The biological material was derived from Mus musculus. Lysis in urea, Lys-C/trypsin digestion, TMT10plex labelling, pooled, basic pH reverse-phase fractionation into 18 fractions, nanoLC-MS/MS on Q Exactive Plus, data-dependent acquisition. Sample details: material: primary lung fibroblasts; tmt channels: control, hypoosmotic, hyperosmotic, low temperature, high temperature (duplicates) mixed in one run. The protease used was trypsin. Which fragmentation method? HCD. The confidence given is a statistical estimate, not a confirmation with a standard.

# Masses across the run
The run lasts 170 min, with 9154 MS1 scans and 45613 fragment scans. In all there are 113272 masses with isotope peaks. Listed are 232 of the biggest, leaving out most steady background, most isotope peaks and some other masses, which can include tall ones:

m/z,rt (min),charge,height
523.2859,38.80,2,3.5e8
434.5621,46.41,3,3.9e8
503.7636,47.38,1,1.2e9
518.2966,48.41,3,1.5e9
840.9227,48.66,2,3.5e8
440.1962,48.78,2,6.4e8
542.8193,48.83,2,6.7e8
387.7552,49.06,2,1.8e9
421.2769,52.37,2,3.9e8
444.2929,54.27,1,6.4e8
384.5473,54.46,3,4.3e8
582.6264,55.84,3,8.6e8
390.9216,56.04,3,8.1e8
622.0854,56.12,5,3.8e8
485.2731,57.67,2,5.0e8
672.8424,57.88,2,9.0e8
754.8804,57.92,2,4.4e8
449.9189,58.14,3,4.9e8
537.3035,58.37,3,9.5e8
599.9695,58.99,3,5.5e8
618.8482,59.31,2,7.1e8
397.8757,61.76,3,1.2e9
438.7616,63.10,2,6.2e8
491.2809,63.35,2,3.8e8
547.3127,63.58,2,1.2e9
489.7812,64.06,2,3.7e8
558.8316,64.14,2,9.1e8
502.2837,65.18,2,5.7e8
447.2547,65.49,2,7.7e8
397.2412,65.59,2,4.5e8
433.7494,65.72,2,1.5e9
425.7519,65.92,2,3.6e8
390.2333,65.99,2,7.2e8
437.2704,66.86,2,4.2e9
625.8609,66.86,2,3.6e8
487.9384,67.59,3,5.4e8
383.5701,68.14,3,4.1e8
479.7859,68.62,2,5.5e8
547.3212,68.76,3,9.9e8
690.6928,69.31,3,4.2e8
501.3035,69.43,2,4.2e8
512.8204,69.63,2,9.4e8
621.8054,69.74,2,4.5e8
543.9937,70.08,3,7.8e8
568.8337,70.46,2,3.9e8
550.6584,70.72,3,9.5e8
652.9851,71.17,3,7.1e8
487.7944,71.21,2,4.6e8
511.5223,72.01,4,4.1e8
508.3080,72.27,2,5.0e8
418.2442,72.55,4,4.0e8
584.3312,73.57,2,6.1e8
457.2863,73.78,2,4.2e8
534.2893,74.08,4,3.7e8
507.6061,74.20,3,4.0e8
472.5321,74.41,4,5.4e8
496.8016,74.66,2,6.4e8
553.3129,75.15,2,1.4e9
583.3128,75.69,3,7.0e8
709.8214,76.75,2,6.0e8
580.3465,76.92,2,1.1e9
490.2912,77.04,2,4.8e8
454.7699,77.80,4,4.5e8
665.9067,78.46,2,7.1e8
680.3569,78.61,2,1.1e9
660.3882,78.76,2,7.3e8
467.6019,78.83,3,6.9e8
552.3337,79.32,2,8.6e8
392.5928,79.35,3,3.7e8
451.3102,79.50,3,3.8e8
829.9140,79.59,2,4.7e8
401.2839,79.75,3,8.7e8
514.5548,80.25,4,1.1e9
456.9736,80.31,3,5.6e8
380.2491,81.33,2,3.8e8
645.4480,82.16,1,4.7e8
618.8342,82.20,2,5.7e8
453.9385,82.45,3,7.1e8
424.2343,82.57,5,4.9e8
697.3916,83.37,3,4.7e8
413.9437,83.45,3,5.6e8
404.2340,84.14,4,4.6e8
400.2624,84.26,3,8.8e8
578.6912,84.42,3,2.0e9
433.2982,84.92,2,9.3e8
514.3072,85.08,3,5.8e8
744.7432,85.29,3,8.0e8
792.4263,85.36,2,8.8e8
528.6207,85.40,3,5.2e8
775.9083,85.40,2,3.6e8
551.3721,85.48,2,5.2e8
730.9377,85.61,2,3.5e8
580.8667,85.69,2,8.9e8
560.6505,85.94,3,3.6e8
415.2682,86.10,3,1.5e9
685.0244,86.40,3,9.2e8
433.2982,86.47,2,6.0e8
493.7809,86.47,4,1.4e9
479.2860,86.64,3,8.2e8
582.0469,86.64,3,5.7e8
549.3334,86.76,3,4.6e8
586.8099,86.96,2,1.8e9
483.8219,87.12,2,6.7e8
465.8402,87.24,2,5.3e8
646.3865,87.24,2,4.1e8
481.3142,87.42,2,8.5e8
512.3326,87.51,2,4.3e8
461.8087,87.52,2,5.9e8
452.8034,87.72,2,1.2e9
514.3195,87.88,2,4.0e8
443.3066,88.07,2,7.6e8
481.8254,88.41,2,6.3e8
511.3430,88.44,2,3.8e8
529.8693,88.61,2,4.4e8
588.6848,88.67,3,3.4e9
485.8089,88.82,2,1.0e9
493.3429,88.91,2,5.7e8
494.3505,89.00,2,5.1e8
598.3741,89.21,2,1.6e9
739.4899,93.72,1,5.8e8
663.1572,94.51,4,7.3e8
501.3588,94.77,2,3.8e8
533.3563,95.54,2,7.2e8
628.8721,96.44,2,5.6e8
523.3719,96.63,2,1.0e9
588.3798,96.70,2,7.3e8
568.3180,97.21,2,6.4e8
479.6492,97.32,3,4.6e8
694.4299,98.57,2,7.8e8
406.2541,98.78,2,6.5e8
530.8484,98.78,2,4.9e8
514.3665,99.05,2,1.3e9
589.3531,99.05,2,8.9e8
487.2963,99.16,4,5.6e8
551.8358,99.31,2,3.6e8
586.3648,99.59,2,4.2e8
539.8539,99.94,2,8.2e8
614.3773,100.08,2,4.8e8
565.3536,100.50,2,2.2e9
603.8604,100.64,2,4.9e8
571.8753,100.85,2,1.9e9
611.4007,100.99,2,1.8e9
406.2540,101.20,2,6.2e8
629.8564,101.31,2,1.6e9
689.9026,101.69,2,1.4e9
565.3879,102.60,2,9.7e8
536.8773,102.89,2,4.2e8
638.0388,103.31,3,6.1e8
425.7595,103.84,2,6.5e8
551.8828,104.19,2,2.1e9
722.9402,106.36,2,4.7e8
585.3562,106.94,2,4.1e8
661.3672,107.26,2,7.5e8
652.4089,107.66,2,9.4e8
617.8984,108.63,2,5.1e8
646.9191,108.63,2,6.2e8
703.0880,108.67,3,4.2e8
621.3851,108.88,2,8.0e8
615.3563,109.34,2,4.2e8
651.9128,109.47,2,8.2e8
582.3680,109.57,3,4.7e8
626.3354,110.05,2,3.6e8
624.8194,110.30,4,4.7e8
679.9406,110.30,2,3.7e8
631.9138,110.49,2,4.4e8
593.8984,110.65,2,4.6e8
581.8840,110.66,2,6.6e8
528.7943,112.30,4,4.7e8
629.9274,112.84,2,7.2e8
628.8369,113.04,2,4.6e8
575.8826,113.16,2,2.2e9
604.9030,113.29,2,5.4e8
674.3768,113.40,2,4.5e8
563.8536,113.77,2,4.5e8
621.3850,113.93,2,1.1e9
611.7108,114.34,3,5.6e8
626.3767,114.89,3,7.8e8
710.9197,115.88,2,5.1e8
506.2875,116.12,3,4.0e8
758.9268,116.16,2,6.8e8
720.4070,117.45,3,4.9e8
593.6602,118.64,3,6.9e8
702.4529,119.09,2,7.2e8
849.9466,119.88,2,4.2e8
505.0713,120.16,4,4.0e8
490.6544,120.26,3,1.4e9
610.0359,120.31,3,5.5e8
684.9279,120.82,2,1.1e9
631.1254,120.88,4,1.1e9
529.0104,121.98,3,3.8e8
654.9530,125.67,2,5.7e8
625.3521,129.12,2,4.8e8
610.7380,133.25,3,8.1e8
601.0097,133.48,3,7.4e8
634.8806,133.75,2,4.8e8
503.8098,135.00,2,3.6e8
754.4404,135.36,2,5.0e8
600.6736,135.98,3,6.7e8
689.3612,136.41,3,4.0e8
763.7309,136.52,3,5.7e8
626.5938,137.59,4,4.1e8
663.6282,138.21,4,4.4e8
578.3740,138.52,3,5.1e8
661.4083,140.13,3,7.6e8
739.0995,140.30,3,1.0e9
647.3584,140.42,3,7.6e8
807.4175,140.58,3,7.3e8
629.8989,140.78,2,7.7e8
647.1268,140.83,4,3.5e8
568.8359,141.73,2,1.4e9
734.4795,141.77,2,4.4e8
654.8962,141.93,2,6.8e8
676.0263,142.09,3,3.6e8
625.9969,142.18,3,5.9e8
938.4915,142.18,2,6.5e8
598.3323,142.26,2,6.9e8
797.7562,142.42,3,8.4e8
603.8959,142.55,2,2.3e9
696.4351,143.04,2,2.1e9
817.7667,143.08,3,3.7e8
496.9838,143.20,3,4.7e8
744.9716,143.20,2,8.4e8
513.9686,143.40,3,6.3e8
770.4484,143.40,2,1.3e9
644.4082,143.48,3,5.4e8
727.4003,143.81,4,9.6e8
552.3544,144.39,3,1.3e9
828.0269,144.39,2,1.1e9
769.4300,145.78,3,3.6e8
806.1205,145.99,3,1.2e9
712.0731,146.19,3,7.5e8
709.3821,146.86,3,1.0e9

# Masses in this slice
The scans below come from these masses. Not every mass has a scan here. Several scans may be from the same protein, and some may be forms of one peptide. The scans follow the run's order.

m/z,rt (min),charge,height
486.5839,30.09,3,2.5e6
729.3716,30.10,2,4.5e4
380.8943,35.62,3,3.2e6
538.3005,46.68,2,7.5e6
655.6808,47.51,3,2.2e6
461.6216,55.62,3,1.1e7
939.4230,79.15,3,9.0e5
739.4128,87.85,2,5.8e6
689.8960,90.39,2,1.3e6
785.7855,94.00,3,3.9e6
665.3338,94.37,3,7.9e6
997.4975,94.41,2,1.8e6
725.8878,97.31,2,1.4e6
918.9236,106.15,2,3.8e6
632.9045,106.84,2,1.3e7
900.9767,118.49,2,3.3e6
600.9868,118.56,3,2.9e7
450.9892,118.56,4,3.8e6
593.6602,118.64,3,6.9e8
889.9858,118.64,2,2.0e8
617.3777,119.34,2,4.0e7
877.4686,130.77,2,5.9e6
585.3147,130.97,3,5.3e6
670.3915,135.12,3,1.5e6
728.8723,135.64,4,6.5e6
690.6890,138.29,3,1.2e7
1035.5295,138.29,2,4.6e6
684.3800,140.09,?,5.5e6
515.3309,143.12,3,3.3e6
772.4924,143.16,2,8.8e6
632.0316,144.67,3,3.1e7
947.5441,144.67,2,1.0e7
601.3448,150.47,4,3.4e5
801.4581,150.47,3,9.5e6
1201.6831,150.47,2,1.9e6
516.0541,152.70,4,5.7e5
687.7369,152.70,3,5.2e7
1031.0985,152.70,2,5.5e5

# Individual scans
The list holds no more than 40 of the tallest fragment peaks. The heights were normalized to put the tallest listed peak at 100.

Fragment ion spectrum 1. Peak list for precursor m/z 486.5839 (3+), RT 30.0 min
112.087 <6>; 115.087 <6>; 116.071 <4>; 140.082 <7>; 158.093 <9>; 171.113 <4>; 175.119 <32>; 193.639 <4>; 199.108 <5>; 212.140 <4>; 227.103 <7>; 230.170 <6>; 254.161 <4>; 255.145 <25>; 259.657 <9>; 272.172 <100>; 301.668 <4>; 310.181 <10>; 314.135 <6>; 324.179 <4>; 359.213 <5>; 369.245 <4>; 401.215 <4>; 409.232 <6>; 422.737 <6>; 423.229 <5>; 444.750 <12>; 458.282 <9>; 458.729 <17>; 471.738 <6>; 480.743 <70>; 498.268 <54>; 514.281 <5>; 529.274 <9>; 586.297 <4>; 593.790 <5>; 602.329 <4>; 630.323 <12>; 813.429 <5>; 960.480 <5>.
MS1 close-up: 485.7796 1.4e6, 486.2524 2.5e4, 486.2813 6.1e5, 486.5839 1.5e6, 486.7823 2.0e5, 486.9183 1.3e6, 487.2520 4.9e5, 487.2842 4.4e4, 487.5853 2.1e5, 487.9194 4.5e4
Best hit: [TMT6plex]-RC[Carbamidomethyl]TPTDPEPR
Reliability: confident, 99%
Close rivals: none close
Ions assigned: y2 = 272.172, b6(2+) = 480.743, y4 = 498.268, y1 = 175.119, y2-17 = 255.145, b3-17 = 630.323, y1-17 = 158.093, b7(2+) = 529.274, PE internal = 227.103, b6-18(2+) = 471.738, whole tag = 230.170, PTD internal = 314.135, imm R-17 = 112.087, b8(2+) = 593.790, TP internal = 199.108, b5(2+) = 423.229, b6 = 960.480, b3(2+) = 324.179, y3 = 401.215, y2-18 = 254.161, b1(2+) = 193.639, TP-28 internal = 171.113

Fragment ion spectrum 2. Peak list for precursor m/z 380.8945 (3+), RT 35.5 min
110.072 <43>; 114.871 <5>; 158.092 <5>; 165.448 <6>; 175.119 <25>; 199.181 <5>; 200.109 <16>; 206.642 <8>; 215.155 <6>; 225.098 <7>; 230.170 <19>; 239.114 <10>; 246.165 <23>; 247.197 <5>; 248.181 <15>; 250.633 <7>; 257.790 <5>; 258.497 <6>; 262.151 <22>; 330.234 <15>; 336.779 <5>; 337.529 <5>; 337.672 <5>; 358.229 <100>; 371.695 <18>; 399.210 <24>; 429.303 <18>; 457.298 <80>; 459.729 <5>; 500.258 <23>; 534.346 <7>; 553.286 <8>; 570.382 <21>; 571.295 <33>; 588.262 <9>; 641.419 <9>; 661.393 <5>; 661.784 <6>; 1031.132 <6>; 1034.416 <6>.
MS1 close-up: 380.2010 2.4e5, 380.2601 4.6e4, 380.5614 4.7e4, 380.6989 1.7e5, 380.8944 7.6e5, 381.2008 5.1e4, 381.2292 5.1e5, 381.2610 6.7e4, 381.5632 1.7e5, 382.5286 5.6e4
Best hit: [TMT6plex]-QVLATHSR
Reliability: confident, 99%
Close rivals: none close
Ions assigned: b1 = 358.229, b2 = 457.298, imm H = 110.072, y5 = 571.295, y1 = 175.119, y3 = 399.210, y4 = 500.258, y2 = 262.151, b3 = 570.382, whole tag = 230.170, a2 = 429.303, y3(2+) = 200.109, a1 = 330.234, TH internal = 239.114, b4 = 641.419, y5-18 = 553.286, y4(2+) = 250.633, HS internal = 225.098, y1-17 = 158.092

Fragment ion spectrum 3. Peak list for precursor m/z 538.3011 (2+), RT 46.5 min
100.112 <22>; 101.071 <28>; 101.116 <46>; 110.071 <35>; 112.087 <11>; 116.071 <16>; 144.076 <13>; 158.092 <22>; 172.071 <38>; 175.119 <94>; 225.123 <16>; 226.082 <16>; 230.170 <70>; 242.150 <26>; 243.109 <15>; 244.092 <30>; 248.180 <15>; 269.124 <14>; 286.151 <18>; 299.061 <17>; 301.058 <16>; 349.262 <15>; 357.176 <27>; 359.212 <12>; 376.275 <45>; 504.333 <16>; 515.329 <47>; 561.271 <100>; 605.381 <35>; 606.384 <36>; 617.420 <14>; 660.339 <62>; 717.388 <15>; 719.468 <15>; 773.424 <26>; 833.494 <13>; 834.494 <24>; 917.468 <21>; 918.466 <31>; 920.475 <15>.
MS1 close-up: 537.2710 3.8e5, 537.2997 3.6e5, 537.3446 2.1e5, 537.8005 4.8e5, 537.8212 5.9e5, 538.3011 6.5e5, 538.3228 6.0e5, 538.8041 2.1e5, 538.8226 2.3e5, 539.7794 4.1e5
Best hit: [TMT6plex]-ESDVLQR
Reliability: confident, 98%
Close rivals: none close
Ions assigned: b3 = 561.271, y1 = 175.119, whole tag = 230.170, b4 = 660.339, y4 = 515.329, imm Q = 101.071, b5 = 773.424, y1-17 = 158.092, y2-17 = 286.151, y6 = 717.388, b1 = 359.212, imm R-17 = 112.087

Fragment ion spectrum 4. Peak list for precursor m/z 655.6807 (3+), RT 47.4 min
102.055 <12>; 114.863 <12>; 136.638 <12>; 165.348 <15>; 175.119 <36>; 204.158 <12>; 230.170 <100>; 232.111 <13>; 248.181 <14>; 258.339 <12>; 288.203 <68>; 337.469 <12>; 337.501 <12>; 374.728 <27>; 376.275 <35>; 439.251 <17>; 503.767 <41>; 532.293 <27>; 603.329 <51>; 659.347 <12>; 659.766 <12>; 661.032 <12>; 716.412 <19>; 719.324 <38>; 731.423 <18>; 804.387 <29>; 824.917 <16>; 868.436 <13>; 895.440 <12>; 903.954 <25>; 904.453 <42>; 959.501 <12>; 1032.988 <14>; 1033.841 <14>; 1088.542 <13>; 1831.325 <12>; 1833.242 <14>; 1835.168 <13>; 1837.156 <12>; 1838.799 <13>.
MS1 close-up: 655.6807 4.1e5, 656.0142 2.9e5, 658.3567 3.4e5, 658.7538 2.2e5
Best hit: [TMT6plex]-SSQALNEEESERK[TMT6plex]
Reliability: confident, 99%
Close rivals: none close
Ions assigned: whole tag = 230.170, b4 = 603.329, y6(2+) = 503.767, y1 = 376.275, y4(2+) = 374.728, b3 = 532.293, b5 = 716.412, y4-17 = 731.423, y5(2+) = 439.251, y12(2+) = 824.917, b8 = 1088.542, b7 = 959.501, imm E = 102.055

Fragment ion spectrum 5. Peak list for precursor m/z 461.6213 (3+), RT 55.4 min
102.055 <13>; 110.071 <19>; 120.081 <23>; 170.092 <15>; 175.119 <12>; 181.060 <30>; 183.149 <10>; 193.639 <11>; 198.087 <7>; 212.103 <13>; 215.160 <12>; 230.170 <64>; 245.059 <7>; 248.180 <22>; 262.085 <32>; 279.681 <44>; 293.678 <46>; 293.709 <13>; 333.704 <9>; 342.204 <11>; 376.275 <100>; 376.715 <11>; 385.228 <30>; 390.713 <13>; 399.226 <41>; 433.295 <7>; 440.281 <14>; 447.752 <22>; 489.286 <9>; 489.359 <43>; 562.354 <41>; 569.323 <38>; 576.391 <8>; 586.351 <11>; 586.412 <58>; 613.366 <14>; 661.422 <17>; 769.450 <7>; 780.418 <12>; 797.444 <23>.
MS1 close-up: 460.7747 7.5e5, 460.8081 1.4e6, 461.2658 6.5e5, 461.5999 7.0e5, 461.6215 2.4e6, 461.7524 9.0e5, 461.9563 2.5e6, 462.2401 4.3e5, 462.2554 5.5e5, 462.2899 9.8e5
Best hit: [TMT6plex]-RAEPNPLK[TMT6plex]
Reliability: confident, 99%
Close rivals: none close
Ions assigned: y1 = 376.275, whole tag = 230.170, y3 = 586.412, b3(2+) = 293.678, y2 = 489.359, b5(2+) = 399.226, b3-17 = 569.323, b5 = 797.444, b6(2+) = 447.752, b2-17 = 440.281, PN internal = 212.103, b5-17(2+) = 390.713, imm E = 102.055, y3(2+) = 293.709, b5-17 = 780.418, b4(2+) = 342.204, b1(2+) = 193.639, b3 = 586.351, a5 = 769.450

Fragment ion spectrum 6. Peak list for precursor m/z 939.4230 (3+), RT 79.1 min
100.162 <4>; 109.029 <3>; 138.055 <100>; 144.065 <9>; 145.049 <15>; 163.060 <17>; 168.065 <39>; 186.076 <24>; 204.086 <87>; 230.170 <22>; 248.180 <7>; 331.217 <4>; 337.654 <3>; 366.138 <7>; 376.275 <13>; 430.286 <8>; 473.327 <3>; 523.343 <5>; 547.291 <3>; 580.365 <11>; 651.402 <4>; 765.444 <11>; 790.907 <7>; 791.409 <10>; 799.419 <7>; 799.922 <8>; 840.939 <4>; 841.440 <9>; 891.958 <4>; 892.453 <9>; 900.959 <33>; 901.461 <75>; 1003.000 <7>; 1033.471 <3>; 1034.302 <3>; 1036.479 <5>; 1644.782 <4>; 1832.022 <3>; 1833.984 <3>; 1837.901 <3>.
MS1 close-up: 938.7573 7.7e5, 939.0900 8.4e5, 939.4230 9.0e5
Best hit: [TMT6plex]-N[Glycan:HexNAc2Hex5]TSWDNAGFK[TMT6plex] at M+2
Reliability: probable, 90%
Close rivals: none close
Ions assigned: HexNAc fragment oxonium = 138.055, HexNAc oxonium = 204.086, Y1(2+) iso1 = 901.461, HexNAc-2H2O oxonium = 168.065, Y1(2+) = 900.959, HexNAc-H2O oxonium = 186.076, whole tag = 230.170, y1 = 376.275, y5 = 765.444, y3 = 580.365, HexNAc fragment oxonium = 144.065, Y0(2+) iso1 = 799.922, Y0(2+) = 799.419, HexHexNAc oxonium = 366.138, y2 = 523.343, y4 = 651.402

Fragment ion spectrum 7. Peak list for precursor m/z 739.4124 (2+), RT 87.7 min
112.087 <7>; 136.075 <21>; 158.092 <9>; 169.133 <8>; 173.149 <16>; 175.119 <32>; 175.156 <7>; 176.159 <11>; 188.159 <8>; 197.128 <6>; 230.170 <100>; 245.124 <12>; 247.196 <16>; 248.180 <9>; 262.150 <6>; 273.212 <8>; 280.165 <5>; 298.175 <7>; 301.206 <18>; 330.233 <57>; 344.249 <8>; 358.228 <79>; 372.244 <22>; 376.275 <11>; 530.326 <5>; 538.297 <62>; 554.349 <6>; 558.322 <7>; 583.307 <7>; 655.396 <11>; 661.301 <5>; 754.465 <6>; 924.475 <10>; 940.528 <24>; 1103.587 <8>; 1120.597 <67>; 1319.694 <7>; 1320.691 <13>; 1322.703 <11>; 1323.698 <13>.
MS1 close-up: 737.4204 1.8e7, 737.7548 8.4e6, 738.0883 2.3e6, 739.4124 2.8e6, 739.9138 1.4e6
Best hit: [TMT6plex]-QPVTVADYISR
Reliability: confident, 99%
Close rivals: none close
Ions assigned: whole tag = 230.170, b1 = 358.228, y10 = 1120.597, y4 = 538.297, a1 = 330.233, y1 = 175.119, b7 = 940.528, imm Y = 136.075, y2-17 = 245.124, b4 = 655.396, y8 = 924.475, y1-17 = 158.092, PV-28 internal = 169.133, b8 = 1103.587, PVTVAD internal = 583.307, PVT internal = 298.175, imm R-17 = 112.087, b3 = 554.349, b5 = 754.465, PV internal = 197.128, y2 = 262.150, PVT-18 internal = 280.165

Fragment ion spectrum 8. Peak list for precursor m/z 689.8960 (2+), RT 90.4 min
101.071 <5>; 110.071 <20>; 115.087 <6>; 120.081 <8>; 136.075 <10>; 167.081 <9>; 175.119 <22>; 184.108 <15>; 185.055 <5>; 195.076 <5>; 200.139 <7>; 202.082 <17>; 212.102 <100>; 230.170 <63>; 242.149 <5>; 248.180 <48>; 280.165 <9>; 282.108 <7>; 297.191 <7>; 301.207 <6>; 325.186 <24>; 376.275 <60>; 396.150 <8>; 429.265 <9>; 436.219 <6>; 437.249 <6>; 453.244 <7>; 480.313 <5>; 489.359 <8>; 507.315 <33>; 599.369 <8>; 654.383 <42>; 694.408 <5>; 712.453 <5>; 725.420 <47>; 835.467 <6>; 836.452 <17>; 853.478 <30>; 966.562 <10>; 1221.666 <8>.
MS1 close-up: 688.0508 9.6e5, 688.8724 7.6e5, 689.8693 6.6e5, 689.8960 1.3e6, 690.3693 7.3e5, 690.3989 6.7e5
Best hit: [TMT6plex]-AQVALTEYVR
Reliability: probable, 90%
Close rivals: none close
Ions assigned: whole tag = 230.170, y1 = 175.119, imm Y = 136.075, b2 = 429.265, b4 = 599.369, y3 = 437.249, b1 = 301.207, imm Q = 101.071, b5 = 712.453

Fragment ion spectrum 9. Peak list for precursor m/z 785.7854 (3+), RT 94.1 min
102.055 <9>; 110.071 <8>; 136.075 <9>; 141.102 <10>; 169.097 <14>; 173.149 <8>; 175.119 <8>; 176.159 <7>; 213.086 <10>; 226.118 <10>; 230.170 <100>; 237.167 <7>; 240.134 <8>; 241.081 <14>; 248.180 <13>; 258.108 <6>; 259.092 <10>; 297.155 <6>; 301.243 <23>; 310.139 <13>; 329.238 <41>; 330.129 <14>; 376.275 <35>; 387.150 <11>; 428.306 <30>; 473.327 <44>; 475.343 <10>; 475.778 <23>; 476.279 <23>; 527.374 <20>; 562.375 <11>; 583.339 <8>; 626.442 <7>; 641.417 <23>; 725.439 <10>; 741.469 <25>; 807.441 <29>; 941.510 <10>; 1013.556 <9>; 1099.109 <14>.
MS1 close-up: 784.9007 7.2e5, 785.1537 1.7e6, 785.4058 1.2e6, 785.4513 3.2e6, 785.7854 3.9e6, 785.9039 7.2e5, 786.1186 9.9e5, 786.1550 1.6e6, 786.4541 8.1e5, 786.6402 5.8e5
Best hit: [TMT6plex]-VVVVDGK[TMT6plex]EESEYSVK[TMT6plex] at M+1
Reliability: confident, 99%
Close rivals: none close
Ions assigned: whole tag = 230.170, b1 = 329.238, y1 = 376.275, b2 = 428.306, y10(2+) = 807.441, b5 = 741.469, a1 = 301.243, b3 = 527.374, y3 = 562.375, y4 = 725.439, y2 = 475.343, y6 = 941.510, imm Y = 136.075, y14(2+) = 1013.556, imm E = 102.055, b4 = 626.442

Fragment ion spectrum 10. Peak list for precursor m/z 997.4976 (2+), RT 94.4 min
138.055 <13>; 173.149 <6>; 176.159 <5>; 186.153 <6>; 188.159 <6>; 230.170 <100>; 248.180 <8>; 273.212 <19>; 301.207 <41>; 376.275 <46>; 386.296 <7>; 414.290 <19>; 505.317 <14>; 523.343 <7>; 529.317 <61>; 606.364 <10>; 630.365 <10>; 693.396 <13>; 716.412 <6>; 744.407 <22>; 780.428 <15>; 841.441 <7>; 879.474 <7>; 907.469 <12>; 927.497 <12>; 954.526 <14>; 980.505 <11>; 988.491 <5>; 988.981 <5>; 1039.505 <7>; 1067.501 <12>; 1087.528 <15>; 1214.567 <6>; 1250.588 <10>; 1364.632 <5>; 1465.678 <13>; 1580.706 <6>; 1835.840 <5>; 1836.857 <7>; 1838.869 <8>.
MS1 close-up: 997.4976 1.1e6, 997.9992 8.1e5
Best hit: [TMT6plex]-ALDTNYC[Carbamidomethyl]FSSTEK[TMT6plex]
Reliability: confident, 99%
Close rivals: none close
Ions assigned: whole tag = 230.170, b3 = 529.317, y1 = 376.275, b1 = 301.207, b5 = 744.407, b2 = 414.290, a1 = 273.212, y5 = 780.428, y7 = 1087.528, y2 = 505.317, y4 = 693.396, y10 = 1465.678, y6 = 927.497, b7 = 1067.501, b6 = 907.469, y3 = 606.364, b4 = 630.365, y8 = 1250.588, a2 = 386.296, a6 = 879.474, a7 = 1039.505, b8 = 1214.567, a5 = 716.412, y11 = 1580.706, parent-18(2+) = 988.491, parent-17(2+) = 988.981, y9 = 1364.632

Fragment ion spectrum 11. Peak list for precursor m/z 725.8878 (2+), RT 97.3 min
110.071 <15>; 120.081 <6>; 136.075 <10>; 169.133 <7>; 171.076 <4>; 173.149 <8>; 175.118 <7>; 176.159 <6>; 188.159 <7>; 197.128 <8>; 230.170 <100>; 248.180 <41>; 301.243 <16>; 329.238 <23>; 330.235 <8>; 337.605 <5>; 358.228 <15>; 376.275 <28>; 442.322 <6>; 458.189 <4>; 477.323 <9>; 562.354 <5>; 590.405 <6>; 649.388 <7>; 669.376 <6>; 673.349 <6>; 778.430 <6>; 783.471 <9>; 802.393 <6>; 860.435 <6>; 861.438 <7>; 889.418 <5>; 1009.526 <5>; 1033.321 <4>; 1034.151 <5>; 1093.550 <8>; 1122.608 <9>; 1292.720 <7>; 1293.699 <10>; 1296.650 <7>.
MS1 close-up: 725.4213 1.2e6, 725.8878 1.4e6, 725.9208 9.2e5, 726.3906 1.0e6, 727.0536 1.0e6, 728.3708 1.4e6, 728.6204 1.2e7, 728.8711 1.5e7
Best hit: [TMT6plex]-QWEESWK[TMT6plex]
Reliability: confident, 99%
Close rivals: none close
Ions assigned: whole tag = 230.170, y1 = 376.275, b1 = 358.228, y6 = 1093.550, a1 = 330.235, y3 = 649.388, b3 = 673.349, y4 = 778.430, b4 = 802.393, b5 = 889.418, y2 = 562.354

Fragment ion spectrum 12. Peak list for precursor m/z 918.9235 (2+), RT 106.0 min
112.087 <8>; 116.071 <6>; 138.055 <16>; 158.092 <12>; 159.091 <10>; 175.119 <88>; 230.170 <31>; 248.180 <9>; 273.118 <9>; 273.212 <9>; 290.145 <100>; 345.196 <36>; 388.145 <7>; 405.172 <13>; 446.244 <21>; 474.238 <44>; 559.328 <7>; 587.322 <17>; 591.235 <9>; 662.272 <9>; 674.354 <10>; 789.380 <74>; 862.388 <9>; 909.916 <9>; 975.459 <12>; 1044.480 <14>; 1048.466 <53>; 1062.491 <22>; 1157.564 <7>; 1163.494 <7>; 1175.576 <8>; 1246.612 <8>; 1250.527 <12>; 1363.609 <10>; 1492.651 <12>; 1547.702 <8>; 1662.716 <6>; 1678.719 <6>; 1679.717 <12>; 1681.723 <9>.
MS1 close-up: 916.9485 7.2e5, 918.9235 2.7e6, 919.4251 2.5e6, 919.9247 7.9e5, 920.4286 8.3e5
Best hit: [TMT6plex]-DELSDWSLAGEDDR
Reliability: confident, 99%
Close rivals: none close
Ions assigned: y2 = 290.145, y1 = 175.119, b5 = 789.380, y9 = 1048.466, b2 = 474.238, b1 = 345.196, whole tag = 230.170, b7 = 1062.491, a2 = 446.244, b3 = 587.322, b7-18 = 1044.480, y3 = 405.172, b6 = 975.459, y1-17 = 158.092, y11 = 1250.527, y13 = 1492.651, imm W = 159.091, b4 = 674.354, y12 = 1363.609, y6 = 662.272, y5 = 591.235, parent-18(2+) = 909.916, y8 = 862.388, y2-17 = 273.118, b8 = 1175.576, b9 = 1246.612, b12 = 1547.702, imm R-17 = 112.087, a3 = 559.328, y3-17 = 388.145, b8-18 = 1157.564, y10 = 1163.494, b13 = 1662.716

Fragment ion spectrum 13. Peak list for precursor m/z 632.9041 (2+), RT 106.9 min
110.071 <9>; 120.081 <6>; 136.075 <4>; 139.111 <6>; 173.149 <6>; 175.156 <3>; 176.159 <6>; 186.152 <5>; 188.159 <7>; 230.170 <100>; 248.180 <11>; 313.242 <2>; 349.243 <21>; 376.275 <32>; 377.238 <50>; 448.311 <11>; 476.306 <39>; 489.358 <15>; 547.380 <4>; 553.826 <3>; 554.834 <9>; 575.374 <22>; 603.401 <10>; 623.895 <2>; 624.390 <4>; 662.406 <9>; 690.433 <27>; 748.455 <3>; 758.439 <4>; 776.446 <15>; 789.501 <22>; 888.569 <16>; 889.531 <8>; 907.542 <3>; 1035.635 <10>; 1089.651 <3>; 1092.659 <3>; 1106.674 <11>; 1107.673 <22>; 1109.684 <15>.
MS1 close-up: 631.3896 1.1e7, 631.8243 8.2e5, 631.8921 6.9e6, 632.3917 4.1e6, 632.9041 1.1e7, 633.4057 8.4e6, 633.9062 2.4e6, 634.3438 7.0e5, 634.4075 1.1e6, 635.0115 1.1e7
Best hit: [TMT6plex]-FVVSNLK[TMT6plex]
Reliability: confident, 99%
Close rivals: none close
Ions assigned: whole tag = 230.170, b1 = 377.238, b2 = 476.306, y1 = 376.275, y4 = 690.433, y5 = 789.501, b3 = 575.374, a1 = 349.243, y6 = 888.569, y2 = 489.358, b5 = 776.446, a2 = 448.311, y3 = 603.401, b4 = 662.406, b6 = 889.531, imm F = 120.081, a3 = 547.380, parent-17(2+) = 624.390, b5-18 = 758.439, a5 = 748.455, parent-18(2+) = 623.895

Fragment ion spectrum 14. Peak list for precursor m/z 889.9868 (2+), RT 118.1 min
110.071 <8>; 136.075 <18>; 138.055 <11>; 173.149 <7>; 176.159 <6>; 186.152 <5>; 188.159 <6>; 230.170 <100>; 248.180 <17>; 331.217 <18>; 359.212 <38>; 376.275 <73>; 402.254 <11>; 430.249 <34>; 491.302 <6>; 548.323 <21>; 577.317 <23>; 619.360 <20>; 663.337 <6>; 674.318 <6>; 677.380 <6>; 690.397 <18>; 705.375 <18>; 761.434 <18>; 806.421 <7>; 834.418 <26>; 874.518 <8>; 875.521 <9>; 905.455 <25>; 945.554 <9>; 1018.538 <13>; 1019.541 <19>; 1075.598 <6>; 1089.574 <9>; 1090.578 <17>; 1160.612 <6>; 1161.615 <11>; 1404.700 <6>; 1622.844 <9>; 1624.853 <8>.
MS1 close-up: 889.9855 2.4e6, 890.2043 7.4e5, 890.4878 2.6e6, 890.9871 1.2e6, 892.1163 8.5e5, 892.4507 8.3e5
Best hit: [TMT6plex]-EAFQEALAAAGDK[TMT6plex]
Reliability: confident, 99%
Close rivals: none close
Ions assigned: whole tag = 230.170, y1 = 376.275, b1 = 359.212, b2 = 430.249, b5 = 834.418, b6 = 905.455, b3 = 577.317, y3 = 548.323, y4 = 619.360, b4 = 705.375, a1 = 331.217, y5 = 690.397, y6 = 761.434, b7 = 1018.538, a2 = 402.254, b8 = 1089.574, y8 = 945.554, y7 = 874.518, a5 = 806.421, y2 = 491.302, a4 = 677.380, b9 = 1160.612

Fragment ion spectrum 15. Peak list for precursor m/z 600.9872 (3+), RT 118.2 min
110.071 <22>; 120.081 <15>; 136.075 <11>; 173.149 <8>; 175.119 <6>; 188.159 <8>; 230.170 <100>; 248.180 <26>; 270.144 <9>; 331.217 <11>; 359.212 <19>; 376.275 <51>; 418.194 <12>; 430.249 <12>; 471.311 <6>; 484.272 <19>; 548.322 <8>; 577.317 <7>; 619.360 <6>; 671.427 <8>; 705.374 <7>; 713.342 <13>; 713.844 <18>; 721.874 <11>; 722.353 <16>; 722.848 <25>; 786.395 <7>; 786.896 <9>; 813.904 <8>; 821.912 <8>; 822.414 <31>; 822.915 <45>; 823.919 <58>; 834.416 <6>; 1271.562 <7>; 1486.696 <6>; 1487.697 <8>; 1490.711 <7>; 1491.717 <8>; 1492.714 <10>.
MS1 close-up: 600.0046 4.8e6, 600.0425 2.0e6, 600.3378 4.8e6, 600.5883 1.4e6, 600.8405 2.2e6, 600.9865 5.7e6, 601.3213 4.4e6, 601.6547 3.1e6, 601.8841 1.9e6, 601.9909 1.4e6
Best hit: unknown

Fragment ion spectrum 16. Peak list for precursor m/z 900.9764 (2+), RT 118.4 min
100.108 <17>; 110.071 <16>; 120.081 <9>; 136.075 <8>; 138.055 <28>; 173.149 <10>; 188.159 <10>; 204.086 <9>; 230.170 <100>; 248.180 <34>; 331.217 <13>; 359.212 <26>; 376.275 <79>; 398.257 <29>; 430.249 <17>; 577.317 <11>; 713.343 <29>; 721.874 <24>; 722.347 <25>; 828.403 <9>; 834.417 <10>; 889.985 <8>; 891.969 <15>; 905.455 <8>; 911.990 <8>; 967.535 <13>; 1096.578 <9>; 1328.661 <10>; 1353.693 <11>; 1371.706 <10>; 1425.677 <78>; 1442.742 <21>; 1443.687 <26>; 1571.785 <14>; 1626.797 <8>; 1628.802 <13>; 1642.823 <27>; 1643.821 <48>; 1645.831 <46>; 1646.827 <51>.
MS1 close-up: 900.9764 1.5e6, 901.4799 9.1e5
Compared with scan 14, this peptide measures about 21.98 Da heavier. Shared peaks include that scan's b1, b2, b3, b5, b6 and y1. Moved by the same mass: scan 14's y8 to 967.535.
Best hit: [TMT6plex]-EAFQEALAAAGDK[TMT6plex] with a sodium ion in place of a proton (+21.982 Da); the site is not settled
Reliability: probable, 90%
Close rivals: none close
Ions assigned: whole tag = 230.170, y1 = 376.275, b12 = 1425.677, b1 = 359.212, y12(2+) = 721.874, y12 = 1442.742, b2 = 430.249, parent-18(2+) = 891.969, y8 = 967.535, a1 = 331.217, b3 = 577.317, y11-18 = 1353.693, b5 = 834.417, y11 = 1371.706, y9 = 1096.578, imm F = 120.081, b6 = 905.455

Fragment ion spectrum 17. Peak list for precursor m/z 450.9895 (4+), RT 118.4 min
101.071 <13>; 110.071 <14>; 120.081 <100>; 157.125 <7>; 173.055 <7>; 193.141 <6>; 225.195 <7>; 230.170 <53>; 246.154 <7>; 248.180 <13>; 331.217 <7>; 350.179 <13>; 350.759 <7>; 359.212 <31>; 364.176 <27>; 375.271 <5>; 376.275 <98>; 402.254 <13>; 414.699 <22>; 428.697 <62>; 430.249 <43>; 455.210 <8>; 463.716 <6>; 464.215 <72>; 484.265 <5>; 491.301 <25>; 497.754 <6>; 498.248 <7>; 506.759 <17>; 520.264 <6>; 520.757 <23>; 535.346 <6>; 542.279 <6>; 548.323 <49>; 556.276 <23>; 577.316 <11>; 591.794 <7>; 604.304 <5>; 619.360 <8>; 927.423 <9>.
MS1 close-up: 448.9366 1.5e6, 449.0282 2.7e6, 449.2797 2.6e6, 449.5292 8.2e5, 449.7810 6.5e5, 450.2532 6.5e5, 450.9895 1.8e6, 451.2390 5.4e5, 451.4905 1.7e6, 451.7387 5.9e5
The same neutral mass as scan 16, at another charge and at about the same time. A modification may sit on another residue here, which would move the fragments between the two sites. Shared peaks include that scan's b1, b2, b3 and y1.
Best hit: [TMT6plex]-EAFQEALAAAGDK[TMT6plex] plus a sodium ion in place of a proton (+21.982 Da), site not determined
Reliability: probable, 90%
Close rivals: none close
Ions assigned: imm F = 120.081, y1 = 376.275, whole tag = 230.170, y3 = 548.323, b2 = 430.249, b1 = 359.212, y2 = 491.301, imm Q = 101.071, a2 = 402.254, b3 = 577.316, y4 = 619.360, y2(2+) = 246.154, a1 = 331.217, GD internal = 173.055, y10-17(2+) = 604.304

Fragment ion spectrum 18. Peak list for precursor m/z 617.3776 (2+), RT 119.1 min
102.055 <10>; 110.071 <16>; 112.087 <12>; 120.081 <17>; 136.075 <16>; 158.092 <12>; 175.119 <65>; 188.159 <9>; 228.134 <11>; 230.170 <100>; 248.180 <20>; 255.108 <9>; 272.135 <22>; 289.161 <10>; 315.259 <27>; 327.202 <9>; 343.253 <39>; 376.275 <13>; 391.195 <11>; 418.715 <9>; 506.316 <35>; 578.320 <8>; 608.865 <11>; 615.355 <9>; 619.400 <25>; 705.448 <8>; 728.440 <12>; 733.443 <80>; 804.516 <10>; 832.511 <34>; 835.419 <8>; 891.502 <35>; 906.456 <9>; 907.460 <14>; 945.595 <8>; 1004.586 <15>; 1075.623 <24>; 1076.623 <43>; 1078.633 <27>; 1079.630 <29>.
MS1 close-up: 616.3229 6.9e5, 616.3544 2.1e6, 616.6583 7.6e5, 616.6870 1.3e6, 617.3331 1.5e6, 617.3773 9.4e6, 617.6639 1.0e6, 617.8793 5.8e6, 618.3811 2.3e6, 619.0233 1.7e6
Best hit: [TMT6plex]-LYLNVLNR
Reliability: confident, 99%
Close rivals: none close
Ions assigned: whole tag = 230.170, b4 = 733.443, y1 = 175.119, b1 = 343.253, y7 = 891.502, b2 = 506.316, b5 = 832.511, a1 = 315.259, b3 = 619.400, y2-17 = 272.135, imm Y = 136.075, y6 = 728.440, y1-17 = 158.092, imm R-17 = 112.087, LN internal = 228.134, YLN internal = 391.195, parent-17(2+) = 608.865, a5 = 804.516, y2 = 289.161, y5 = 615.355, LNV internal = 327.202, b6 = 945.595, a4 = 705.448

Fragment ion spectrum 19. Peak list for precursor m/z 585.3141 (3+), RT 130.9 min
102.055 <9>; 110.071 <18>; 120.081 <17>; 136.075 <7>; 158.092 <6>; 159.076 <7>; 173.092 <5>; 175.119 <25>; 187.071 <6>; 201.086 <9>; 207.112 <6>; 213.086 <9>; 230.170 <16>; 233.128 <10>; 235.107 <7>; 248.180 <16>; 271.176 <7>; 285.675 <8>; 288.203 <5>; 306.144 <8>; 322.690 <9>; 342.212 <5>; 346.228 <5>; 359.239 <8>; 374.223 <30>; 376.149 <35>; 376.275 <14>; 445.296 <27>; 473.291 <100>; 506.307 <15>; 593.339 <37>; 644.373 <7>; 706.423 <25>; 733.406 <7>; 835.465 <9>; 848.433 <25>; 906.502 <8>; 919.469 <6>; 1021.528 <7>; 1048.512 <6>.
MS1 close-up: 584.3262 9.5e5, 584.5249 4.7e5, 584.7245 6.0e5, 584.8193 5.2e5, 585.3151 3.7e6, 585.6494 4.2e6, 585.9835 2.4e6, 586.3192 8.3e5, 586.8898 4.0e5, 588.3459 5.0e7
Best hit: [TMT6plex]-GSVPYDAELSFALR
Reliability: confident, 99%
Close rivals: none close
Ions assigned: b3 = 473.291, y5 = 593.339, PYD internal = 376.149, b2 = 374.223, a3 = 445.296, b6 = 848.433, y1 = 175.119, y6 = 706.423, imm F = 120.081, whole tag = 230.170, y4 = 506.307, imm E = 102.055, y7 = 835.465, AE internal = 201.086, y3 = 359.239, y8 = 906.502, SFA internal = 306.144, y2-17 = 271.176, y9 = 1021.528, b5 = 733.406, DA-28 internal = 159.076, imm Y = 136.075, SF internal = 235.107, b8 = 1048.512, SF-28 internal = 207.112, b7 = 919.469, y1-17 = 158.092, DA internal = 187.071, AE-28 internal = 173.092, y2 = 288.203, y3-17 = 342.212, a2 = 346.228

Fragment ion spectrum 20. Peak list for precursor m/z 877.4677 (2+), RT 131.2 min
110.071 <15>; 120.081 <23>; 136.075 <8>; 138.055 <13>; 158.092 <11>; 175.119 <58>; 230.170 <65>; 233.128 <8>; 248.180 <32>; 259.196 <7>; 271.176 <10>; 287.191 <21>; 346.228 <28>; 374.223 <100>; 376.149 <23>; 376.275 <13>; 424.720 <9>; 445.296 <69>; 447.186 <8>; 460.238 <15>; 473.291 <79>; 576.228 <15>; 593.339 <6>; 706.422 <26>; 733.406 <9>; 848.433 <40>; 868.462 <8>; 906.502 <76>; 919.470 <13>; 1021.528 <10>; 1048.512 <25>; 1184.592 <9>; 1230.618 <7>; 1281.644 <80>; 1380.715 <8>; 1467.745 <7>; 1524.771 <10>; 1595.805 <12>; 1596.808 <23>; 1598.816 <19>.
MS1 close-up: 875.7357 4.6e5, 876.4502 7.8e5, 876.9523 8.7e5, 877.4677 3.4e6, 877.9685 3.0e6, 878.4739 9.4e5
The same neutral mass as scan 19, in a different charge state and at about the same time. Recurring here: scan 19's b6, b7, b8, y1, y5, y6, y8 and y9.
Best hit: [TMT6plex]-GSVPYDAELSFALR
Reliability: confident, 99%
Close rivals: none close
Ions assigned: b2 = 374.223, y11 = 1281.644, b3 = 473.291, y8 = 906.502, a3 = 445.296, whole tag = 230.170, y1 = 175.119, b6 = 848.433, a2 = 346.228, y6 = 706.422, b8 = 1048.512, PYD internal = 376.149, imm F = 120.081, b1 = 287.191, PYDAE internal = 576.228, b7 = 919.470, y1-17 = 158.092, y9 = 1021.528, y2-17 = 271.176, b5 = 733.406, y10 = 1184.592, parent-18(2+) = 868.462, PYDA internal = 447.186, imm Y = 136.075, y12 = 1380.715, b10-18 = 1230.618, y13 = 1467.745, a1 = 259.196, y5 = 593.339

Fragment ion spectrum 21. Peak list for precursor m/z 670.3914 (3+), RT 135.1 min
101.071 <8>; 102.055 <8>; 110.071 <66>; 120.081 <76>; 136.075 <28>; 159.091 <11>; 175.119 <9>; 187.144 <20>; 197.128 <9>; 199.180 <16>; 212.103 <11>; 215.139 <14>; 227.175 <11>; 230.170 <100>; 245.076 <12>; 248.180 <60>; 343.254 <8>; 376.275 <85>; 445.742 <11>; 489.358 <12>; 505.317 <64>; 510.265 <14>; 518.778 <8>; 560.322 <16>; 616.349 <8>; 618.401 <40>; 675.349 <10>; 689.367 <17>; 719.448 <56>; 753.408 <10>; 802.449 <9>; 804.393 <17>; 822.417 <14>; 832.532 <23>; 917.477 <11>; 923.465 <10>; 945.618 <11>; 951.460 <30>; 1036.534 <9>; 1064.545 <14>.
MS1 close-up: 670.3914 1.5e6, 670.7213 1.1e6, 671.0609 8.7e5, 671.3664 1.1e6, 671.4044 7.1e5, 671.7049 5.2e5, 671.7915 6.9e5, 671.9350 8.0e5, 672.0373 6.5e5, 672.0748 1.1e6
Best hit: FDSK[TMT6plex]DEILLTLEK[TMT6plex]
Reliability: confident, 99%
Close rivals: none close
Ions assigned: whole tag = 230.170, y1 = 376.275, imm F = 120.081, y2 = 505.317, y4 = 719.448, y3 = 618.401, b6 = 951.460, y5 = 832.532, LT-28 internal = 187.144, SK[TMT6plex]DE internal = 689.367, DSK[TMT6plex] internal = 560.322, IL-28 internal = 199.180, LT internal = 215.139, b7 = 1064.545, b5 = 822.417, DE internal = 245.076, IL internal = 227.175, y6 = 945.618, DSK[TMT6plex]D internal = 675.349, a6 = 923.465, LT-18 internal = 197.128, imm E = 102.055

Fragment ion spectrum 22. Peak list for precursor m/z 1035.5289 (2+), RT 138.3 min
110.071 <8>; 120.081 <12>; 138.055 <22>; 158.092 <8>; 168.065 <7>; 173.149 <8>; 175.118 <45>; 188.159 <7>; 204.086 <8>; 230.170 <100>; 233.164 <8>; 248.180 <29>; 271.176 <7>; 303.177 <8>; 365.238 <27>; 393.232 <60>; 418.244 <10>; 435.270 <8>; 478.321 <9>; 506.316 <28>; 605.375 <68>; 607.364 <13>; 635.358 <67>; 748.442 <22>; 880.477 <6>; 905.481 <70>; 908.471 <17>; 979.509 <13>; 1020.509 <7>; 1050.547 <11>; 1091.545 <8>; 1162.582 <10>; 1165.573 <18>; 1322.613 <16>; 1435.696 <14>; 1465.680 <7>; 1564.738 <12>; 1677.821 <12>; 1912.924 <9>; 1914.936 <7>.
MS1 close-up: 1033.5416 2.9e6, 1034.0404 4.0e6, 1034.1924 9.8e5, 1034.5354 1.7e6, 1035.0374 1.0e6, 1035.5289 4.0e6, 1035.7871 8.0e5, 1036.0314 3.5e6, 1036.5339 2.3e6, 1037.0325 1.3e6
Best hit: [TMT6plex]-YLEIC[Carbamidomethyl]AADGQDAVFLR
Reliability: confident, 99%
Close rivals: none close
Ions assigned: whole tag = 230.170, y8 = 905.481, y5 = 605.375, b3 = 635.358, b1 = 393.232, y1 = 175.118, b2 = 506.316, a1 = 365.238, b4 = 748.442, b8 = 1165.573, b5 = 908.471, y12 = 1322.613, y13 = 1435.696, b6 = 979.509, a3 = 607.364, y14 = 1564.738, imm F = 120.081, y15 = 1677.821, b7 = 1050.547, y3-17 = 418.244, y11 = 1162.582, a2 = 478.321, y3 = 435.270, y10 = 1091.545, y1-17 = 158.092, b11 = 1465.680, y2-17 = 271.176, y9 = 1020.509, a5 = 880.477

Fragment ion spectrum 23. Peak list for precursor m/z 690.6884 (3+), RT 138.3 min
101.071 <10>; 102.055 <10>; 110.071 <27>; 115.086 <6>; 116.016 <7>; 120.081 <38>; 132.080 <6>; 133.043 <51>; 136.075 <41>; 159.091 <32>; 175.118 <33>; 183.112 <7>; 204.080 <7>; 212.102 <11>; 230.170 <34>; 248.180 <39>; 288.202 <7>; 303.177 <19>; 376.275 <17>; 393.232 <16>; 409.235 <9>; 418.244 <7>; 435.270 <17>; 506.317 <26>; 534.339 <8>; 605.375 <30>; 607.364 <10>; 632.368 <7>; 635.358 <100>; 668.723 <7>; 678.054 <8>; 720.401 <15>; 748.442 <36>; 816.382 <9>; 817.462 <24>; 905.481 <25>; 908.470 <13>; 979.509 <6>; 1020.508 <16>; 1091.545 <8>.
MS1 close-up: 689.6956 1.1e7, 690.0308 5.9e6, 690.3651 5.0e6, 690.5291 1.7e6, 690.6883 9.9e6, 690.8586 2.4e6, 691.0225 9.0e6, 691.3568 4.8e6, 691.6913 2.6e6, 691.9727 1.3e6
Same neutral mass as scan 22, at another charge and at about the same time. Shared peaks include that scan's b5, b6, y1, y3, y5, y8, y9 and y10.
Best hit: [TMT6plex]-YLEIC[Carbamidomethyl]AADGQDAVFLR
Reliability: confident, 99%
Close rivals: none close
Ions assigned: b3 = 635.358, imm C(cam) = 133.043, imm Y = 136.075, imm F = 120.081, b4 = 748.442, whole tag = 230.170, y1 = 175.118, y5 = 605.375, b2 = 506.317, y8 = 905.481, y3 = 435.270, b1 = 393.232, y9 = 1020.508, y6 = 720.401, b5 = 908.470, imm Q = 101.071, imm E = 102.055, a3 = 607.364, y4 = 534.339, y10 = 1091.545, y2 = 288.202, y3-17 = 418.244, b6 = 979.509

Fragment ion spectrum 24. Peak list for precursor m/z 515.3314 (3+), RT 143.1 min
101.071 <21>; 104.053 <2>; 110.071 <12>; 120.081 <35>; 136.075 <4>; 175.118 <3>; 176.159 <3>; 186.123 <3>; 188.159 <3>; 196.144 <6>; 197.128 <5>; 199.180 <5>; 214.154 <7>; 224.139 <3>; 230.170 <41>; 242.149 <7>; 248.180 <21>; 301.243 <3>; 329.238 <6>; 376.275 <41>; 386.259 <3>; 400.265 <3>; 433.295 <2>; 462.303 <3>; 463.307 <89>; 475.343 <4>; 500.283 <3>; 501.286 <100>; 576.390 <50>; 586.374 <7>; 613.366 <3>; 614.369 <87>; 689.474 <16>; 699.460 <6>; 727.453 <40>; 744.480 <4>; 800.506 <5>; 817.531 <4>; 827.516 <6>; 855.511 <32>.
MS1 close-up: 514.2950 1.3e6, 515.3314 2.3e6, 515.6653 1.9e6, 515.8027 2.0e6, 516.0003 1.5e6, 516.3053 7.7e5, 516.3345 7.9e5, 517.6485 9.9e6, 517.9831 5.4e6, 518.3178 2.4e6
Best hit: [TMT6plex]-VGDIIQIISK[TMT6plex]
Reliability: confident, 99%
Close rivals: none close
Ions assigned: b3 = 501.286, y2 = 463.307, b4 = 614.369, y3 = 576.390, whole tag = 230.170, y1 = 376.275, b5 = 727.453, b6 = 855.511, imm Q = 101.071, y4 = 689.474, IQ-28 internal = 214.154, IQ internal = 242.149, a4 = 586.374, a6 = 827.516, b1 = 329.238, a5 = 699.460, y5-17 = 800.506, y5 = 817.531, b2 = 386.259, a1 = 301.243, y5-18(2+) = 400.265

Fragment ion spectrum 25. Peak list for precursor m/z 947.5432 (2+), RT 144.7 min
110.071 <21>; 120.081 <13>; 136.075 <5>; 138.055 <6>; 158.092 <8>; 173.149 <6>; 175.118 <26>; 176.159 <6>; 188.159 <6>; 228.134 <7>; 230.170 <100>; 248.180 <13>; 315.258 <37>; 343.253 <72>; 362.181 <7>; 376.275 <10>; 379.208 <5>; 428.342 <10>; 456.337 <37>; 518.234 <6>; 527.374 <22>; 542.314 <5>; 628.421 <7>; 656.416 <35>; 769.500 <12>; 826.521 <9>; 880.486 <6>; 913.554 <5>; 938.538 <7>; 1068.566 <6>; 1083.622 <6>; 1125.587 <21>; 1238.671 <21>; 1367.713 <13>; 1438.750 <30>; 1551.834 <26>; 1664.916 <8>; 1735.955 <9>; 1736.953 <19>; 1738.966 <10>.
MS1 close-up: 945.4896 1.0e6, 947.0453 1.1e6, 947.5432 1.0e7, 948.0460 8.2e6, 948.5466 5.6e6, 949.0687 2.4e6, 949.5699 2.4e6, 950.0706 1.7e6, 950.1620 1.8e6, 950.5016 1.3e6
Best hit: [TMT6plex]-LIAELGSTSITSLGFR
Reliability: confident, 99%
Close rivals: none close
Ions assigned: whole tag = 230.170, b1 = 343.253, a1 = 315.258, b2 = 456.337, b4 = 656.416, y14 = 1438.750, y15 = 1551.834, y1 = 175.118, b3 = 527.374, y11 = 1125.587, y12 = 1238.671, imm F = 120.081, y13 = 1367.713, b5 = 769.500, a2 = 428.342, b6 = 826.521, y1-17 = 158.092, parent-18(2+) = 938.538, a4 = 628.421, y3-17 = 362.181, b9-18 = 1083.622, y8 = 880.486, y10 = 1068.566, b7 = 913.554, y3 = 379.208

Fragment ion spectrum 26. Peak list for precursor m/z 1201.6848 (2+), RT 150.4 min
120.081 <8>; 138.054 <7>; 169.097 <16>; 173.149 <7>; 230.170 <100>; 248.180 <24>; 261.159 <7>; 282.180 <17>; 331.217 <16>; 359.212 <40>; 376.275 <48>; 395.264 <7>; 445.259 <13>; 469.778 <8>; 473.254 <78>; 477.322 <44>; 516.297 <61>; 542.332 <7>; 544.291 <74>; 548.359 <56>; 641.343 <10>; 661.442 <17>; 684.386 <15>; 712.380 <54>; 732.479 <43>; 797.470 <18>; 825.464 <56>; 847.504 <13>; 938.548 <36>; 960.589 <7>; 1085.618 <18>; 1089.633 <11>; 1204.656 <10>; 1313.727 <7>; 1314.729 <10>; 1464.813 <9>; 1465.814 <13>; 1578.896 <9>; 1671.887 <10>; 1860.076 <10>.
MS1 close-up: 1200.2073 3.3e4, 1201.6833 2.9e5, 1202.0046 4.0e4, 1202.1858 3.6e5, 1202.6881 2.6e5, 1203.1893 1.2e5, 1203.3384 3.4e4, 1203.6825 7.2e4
Best hit: [TMT6plex]-ENAPAIIFIDEIDAIATK[TMT6plex]
Reliability: confident, 99%
Close rivals: none close
Ions assigned: whole tag = 230.170, b2 = 473.254, b3 = 544.291, a3 = 516.297, b6 = 825.464, y3 = 548.359, b5 = 712.380, y1 = 376.275, y2 = 477.322, y5 = 732.479, b1 = 359.212, b7 = 938.548, a6 = 797.470, b8 = 1085.618, y4 = 661.442, PAI internal = 282.180, a1 = 331.217, AP internal = 169.097, a5 = 684.386, a2 = 445.259, y11 iso1 = 1465.814, y6 = 847.504, y8 = 1089.633, b10 iso1 = 1314.729, y9 = 1204.656, b4 = 641.343, y11 = 1464.813, imm F = 120.081, PAIIF internal = 542.332, PAII internal = 395.264, b10 = 1313.727, y7 = 960.589, IF internal = 261.159

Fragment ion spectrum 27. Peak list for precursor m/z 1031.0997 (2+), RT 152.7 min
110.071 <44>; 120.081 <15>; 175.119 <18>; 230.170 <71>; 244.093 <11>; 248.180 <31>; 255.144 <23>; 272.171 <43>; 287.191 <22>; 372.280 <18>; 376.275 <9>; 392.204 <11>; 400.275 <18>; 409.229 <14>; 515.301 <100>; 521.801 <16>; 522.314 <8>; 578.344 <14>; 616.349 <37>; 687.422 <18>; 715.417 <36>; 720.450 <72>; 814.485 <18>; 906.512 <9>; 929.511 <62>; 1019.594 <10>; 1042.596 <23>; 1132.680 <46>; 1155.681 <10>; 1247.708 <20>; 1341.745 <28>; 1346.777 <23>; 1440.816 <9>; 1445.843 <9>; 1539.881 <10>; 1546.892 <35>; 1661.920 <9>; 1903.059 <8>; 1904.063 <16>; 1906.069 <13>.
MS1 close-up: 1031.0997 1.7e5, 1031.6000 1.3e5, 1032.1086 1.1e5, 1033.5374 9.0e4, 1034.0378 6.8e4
Best hit: [TMT6plex]-GLDTVVDLLADVVLHPR
Reliability: confident, 99%
Close rivals: none close
Ions assigned: b3 = 515.301, y6 = 720.450, whole tag = 230.170, b7 = 929.511, y10 = 1132.680, imm H = 110.071, y2 = 272.171, b4 = 616.349, b5 = 715.417, y14 = 1546.892, b11 = 1341.745, b8 = 1042.596, y2-17 = 255.144, y12 = 1346.777, b1 = 287.191, y11 = 1247.708, b6 = 814.485, b2 = 400.275, a2 = 372.280, y1 = 175.119, a5 = 687.422, y3 = 409.229, y3-17 = 392.204, b9 = 1155.681, y9 = 1019.594, b13 = 1539.881, y8 = 906.512, b12 = 1440.816, y13 = 1445.843, y15 = 1661.920, y4 = 522.314

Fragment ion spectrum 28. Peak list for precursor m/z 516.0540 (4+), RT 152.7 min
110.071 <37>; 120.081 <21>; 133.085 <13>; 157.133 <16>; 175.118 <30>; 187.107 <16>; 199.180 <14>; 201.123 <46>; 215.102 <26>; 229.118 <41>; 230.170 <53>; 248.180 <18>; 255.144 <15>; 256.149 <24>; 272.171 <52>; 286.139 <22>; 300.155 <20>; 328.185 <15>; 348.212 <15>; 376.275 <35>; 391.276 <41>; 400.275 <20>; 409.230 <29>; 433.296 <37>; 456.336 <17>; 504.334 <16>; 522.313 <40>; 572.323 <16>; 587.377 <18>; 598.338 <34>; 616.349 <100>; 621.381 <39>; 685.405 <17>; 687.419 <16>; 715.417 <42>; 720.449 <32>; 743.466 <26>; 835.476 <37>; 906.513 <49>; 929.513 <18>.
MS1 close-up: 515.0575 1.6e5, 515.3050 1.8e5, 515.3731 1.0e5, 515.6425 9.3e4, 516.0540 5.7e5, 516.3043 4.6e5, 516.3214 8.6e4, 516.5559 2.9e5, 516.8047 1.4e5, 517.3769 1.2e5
The same neutral mass as scan 27, at another charge and at about the same time. The peaks in common include that scan's b5, b7, y1, y2, y3, y4, y6 and y8.
Best hit: [TMT6plex]-GLDTVVDLLADVVLHPR
Reliability: confident, 99%
Close rivals: none close
Ions assigned: b4 = 616.349, whole tag = 230.170, y2 = 272.171, y8 = 906.513, TV internal = 201.123, b5 = 715.417, LD internal = 229.118, y4 = 522.313, y5 = 621.381, imm H = 110.071, y7 = 835.476, b4-18 = 598.338, y6 = 720.449, y1 = 175.118, y3 = 409.230, VD internal = 215.102, ADV internal = 286.139, LAD internal = 300.155, b2 = 400.275, b7 = 929.513, VD-28 internal = 187.107, a5 = 687.419, y2-17 = 255.144, VDL internal = 328.185

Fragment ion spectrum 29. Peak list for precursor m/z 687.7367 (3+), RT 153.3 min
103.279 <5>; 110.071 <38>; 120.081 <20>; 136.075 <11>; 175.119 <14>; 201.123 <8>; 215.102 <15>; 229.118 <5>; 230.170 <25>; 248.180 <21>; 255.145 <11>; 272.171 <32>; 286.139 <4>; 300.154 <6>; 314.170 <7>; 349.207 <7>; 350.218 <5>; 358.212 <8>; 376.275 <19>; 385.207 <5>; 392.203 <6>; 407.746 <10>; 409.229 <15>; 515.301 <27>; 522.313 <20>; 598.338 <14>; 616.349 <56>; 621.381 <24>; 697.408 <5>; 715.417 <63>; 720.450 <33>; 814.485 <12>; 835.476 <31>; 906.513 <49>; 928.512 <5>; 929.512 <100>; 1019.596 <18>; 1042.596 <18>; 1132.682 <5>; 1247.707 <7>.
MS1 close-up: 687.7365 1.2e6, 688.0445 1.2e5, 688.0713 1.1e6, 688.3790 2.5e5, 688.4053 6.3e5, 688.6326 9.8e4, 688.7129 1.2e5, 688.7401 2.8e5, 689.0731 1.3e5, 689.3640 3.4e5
The same neutral mass as scan 28, at another charge. Recurring here: scan 28's y1, y2, y3, y4, y5, y6, y7 and y8.
Best hit: [TMT6plex]-GLDTVVDLLADVVLHPR
Reliability: confident, 99%
Close rivals: none close
Ions assigned: b7 = 929.512, b5 = 715.417, b4 = 616.349, y8 = 906.513, imm H = 110.071, y6 = 720.450, y2 = 272.171, y7 = 835.476, b3 = 515.301, whole tag = 230.170, y5 = 621.381, y4 = 522.313, y9 = 1019.596, b8 = 1042.596, VD internal = 215.102, y3 = 409.229, b4-18 = 598.338, y1 = 175.119, b6 = 814.485, y2-17 = 255.145, TV internal = 201.123, y11 = 1247.707, VVD internal = 314.170, y3-17 = 392.203, LAD internal = 300.154, LD internal = 229.118, b5-18 = 697.408, VLH internal = 350.218, y10 = 1132.682, ADVV internal = 385.207, ADV internal = 286.139

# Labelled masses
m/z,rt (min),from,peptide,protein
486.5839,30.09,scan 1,[TMT6plex]-RC[Carbamidomethyl]TPTDPEPR,Snta1
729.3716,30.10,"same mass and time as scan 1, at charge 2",[TMT6plex]-RC[Carbamidomethyl]TPTDPEPR,Snta1
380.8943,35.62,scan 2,[TMT6plex]-QVLATHSR,Pmpca
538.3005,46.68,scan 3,[TMT6plex]-ESDVLQR,Cask (or a close relative)
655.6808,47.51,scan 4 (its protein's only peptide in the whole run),[TMT6plex]-SSQALNEEESERK[TMT6plex],Tmem176b (rests on one peptide)
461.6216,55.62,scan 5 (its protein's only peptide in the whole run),[TMT6plex]-RAEPNPLK[TMT6plex],Adam17 (rests on one peptide)
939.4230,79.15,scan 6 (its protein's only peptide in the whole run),[TMT6plex]-N[Glycan:HexNAc2Hex5]TSWDNAGFK[TMT6plex] at M+2,Adam17 (rests on one peptide)
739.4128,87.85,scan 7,[TMT6plex]-QPVTVADYISR,Fxr1 (or a close relative)
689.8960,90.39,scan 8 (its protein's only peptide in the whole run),[TMT6plex]-AQVALTEYVR,Nr2f6 (rests on one peptide)
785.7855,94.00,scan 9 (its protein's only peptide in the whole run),[TMT6plex]-VVVVDGK[TMT6plex]EESEYSVK[TMT6plex] at M+1,Adam17 (rests on one peptide)
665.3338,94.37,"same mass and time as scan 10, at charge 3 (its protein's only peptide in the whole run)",[TMT6plex]-ALDTNYC[Carbamidomethyl]FSSTEK[TMT6plex],Tgfb1 (rests on one peptide)
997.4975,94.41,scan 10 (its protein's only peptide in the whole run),[TMT6plex]-ALDTNYC[Carbamidomethyl]FSSTEK[TMT6plex],Tgfb1 (rests on one peptide)
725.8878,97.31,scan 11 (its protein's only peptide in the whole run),[TMT6plex]-QWEESWK[TMT6plex],Unk (rests on one peptide)
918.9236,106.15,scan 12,[TMT6plex]-DELSDWSLAGEDDR,Fxr1
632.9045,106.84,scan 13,[TMT6plex]-FVVSNLK[TMT6plex],Ifi35
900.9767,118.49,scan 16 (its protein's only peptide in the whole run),[TMT6plex]-EAFQEALAAAGDK[TMT6plex] with a sodium ion in place of a proton (+21.982 Da); the site is not settled,Txn (rests on one peptide)
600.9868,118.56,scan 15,no label,-
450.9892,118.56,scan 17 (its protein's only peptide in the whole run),"[TMT6plex]-EAFQEALAAAGDK[TMT6plex], carrying a sodium ion in place of a proton (+21.982 Da) at an undetermined site",Txn (rests on one peptide)
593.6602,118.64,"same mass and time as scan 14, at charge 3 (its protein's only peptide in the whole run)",[TMT6plex]-EAFQEALAAAGDK[TMT6plex],Txn (rests on one peptide)
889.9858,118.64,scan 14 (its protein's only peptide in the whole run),[TMT6plex]-EAFQEALAAAGDK[TMT6plex],Txn (rests on one peptide)
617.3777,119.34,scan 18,[TMT6plex]-LYLNVLNR,Pmpca
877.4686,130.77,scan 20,[TMT6plex]-GSVPYDAELSFALR,Snta1
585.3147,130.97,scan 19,[TMT6plex]-GSVPYDAELSFALR,Snta1
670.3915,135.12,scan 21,FDSK[TMT6plex]DEILLTLEK[TMT6plex],Pmpca
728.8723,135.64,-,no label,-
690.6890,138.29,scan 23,[TMT6plex]-YLEIC[Carbamidomethyl]AADGQDAVFLR,Snta1
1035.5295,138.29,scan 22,[TMT6plex]-YLEIC[Carbamidomethyl]AADGQDAVFLR,Snta1
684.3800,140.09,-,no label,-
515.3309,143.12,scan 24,[TMT6plex]-VGDIIQIISK[TMT6plex],Cask
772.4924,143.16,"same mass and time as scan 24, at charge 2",[TMT6plex]-VGDIIQIISK[TMT6plex],Cask
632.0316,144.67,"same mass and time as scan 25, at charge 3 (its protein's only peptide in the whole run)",[TMT6plex]-LIAELGSTSITSLGFR,Fam3c (rests on one peptide)
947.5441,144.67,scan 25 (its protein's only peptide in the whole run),[TMT6plex]-LIAELGSTSITSLGFR,Fam3c (rests on one peptide)
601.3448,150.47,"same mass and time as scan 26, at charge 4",[TMT6plex]-ENAPAIIFIDEIDAIATK[TMT6plex],Psmc4
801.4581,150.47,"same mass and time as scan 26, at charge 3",[TMT6plex]-ENAPAIIFIDEIDAIATK[TMT6plex],Psmc4
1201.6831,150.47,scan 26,[TMT6plex]-ENAPAIIFIDEIDAIATK[TMT6plex],Psmc4
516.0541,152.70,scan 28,[TMT6plex]-GLDTVVDLLADVVLHPR,Pmpca
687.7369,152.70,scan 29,[TMT6plex]-GLDTVVDLLADVVLHPR,Pmpca
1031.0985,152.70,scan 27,[TMT6plex]-GLDTVVDLLADVVLHPR,Pmpca

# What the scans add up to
- Scans 1, 19, 20, 22 and 23: 3 peptides of Alpha-1-syntrophin (Snta1, Q61234). These scans cover residues 219-244 and 354-367 of its 503 residues.
- Scans 2, 18, 21, 27, 28 and 29: 4 peptides of Mitochondrial-processing peptidase subunit alpha (Pmpca, Q9DC61). These scans cover residues 122-134, 158-174, 362-369 and 451-458 of its 524 residues.
- Scans 3 and 24: 2 peptides of Peripheral plasma membrane protein CASK (Cask, O70589). These scans cover residues 642-651 and 878-884 of its 926 residues. 1 of the peptides could also come from a close relative.
- Scans 5, 6 and 9: 3 peptides of Disintegrin and metalloproteinase domain-containing protein 17 (Adam17, Q9Z0F8). These scans cover residues 96-110, 215-222 and 264-273 of its 827 residues.
- Scans 7 and 12: 2 peptides of RNA-binding protein FXR1 (Fxr1, Q61584). These scans cover residues 446-459 and 589-599 of its 677 residues. 1 of the peptides could also come from a close relative.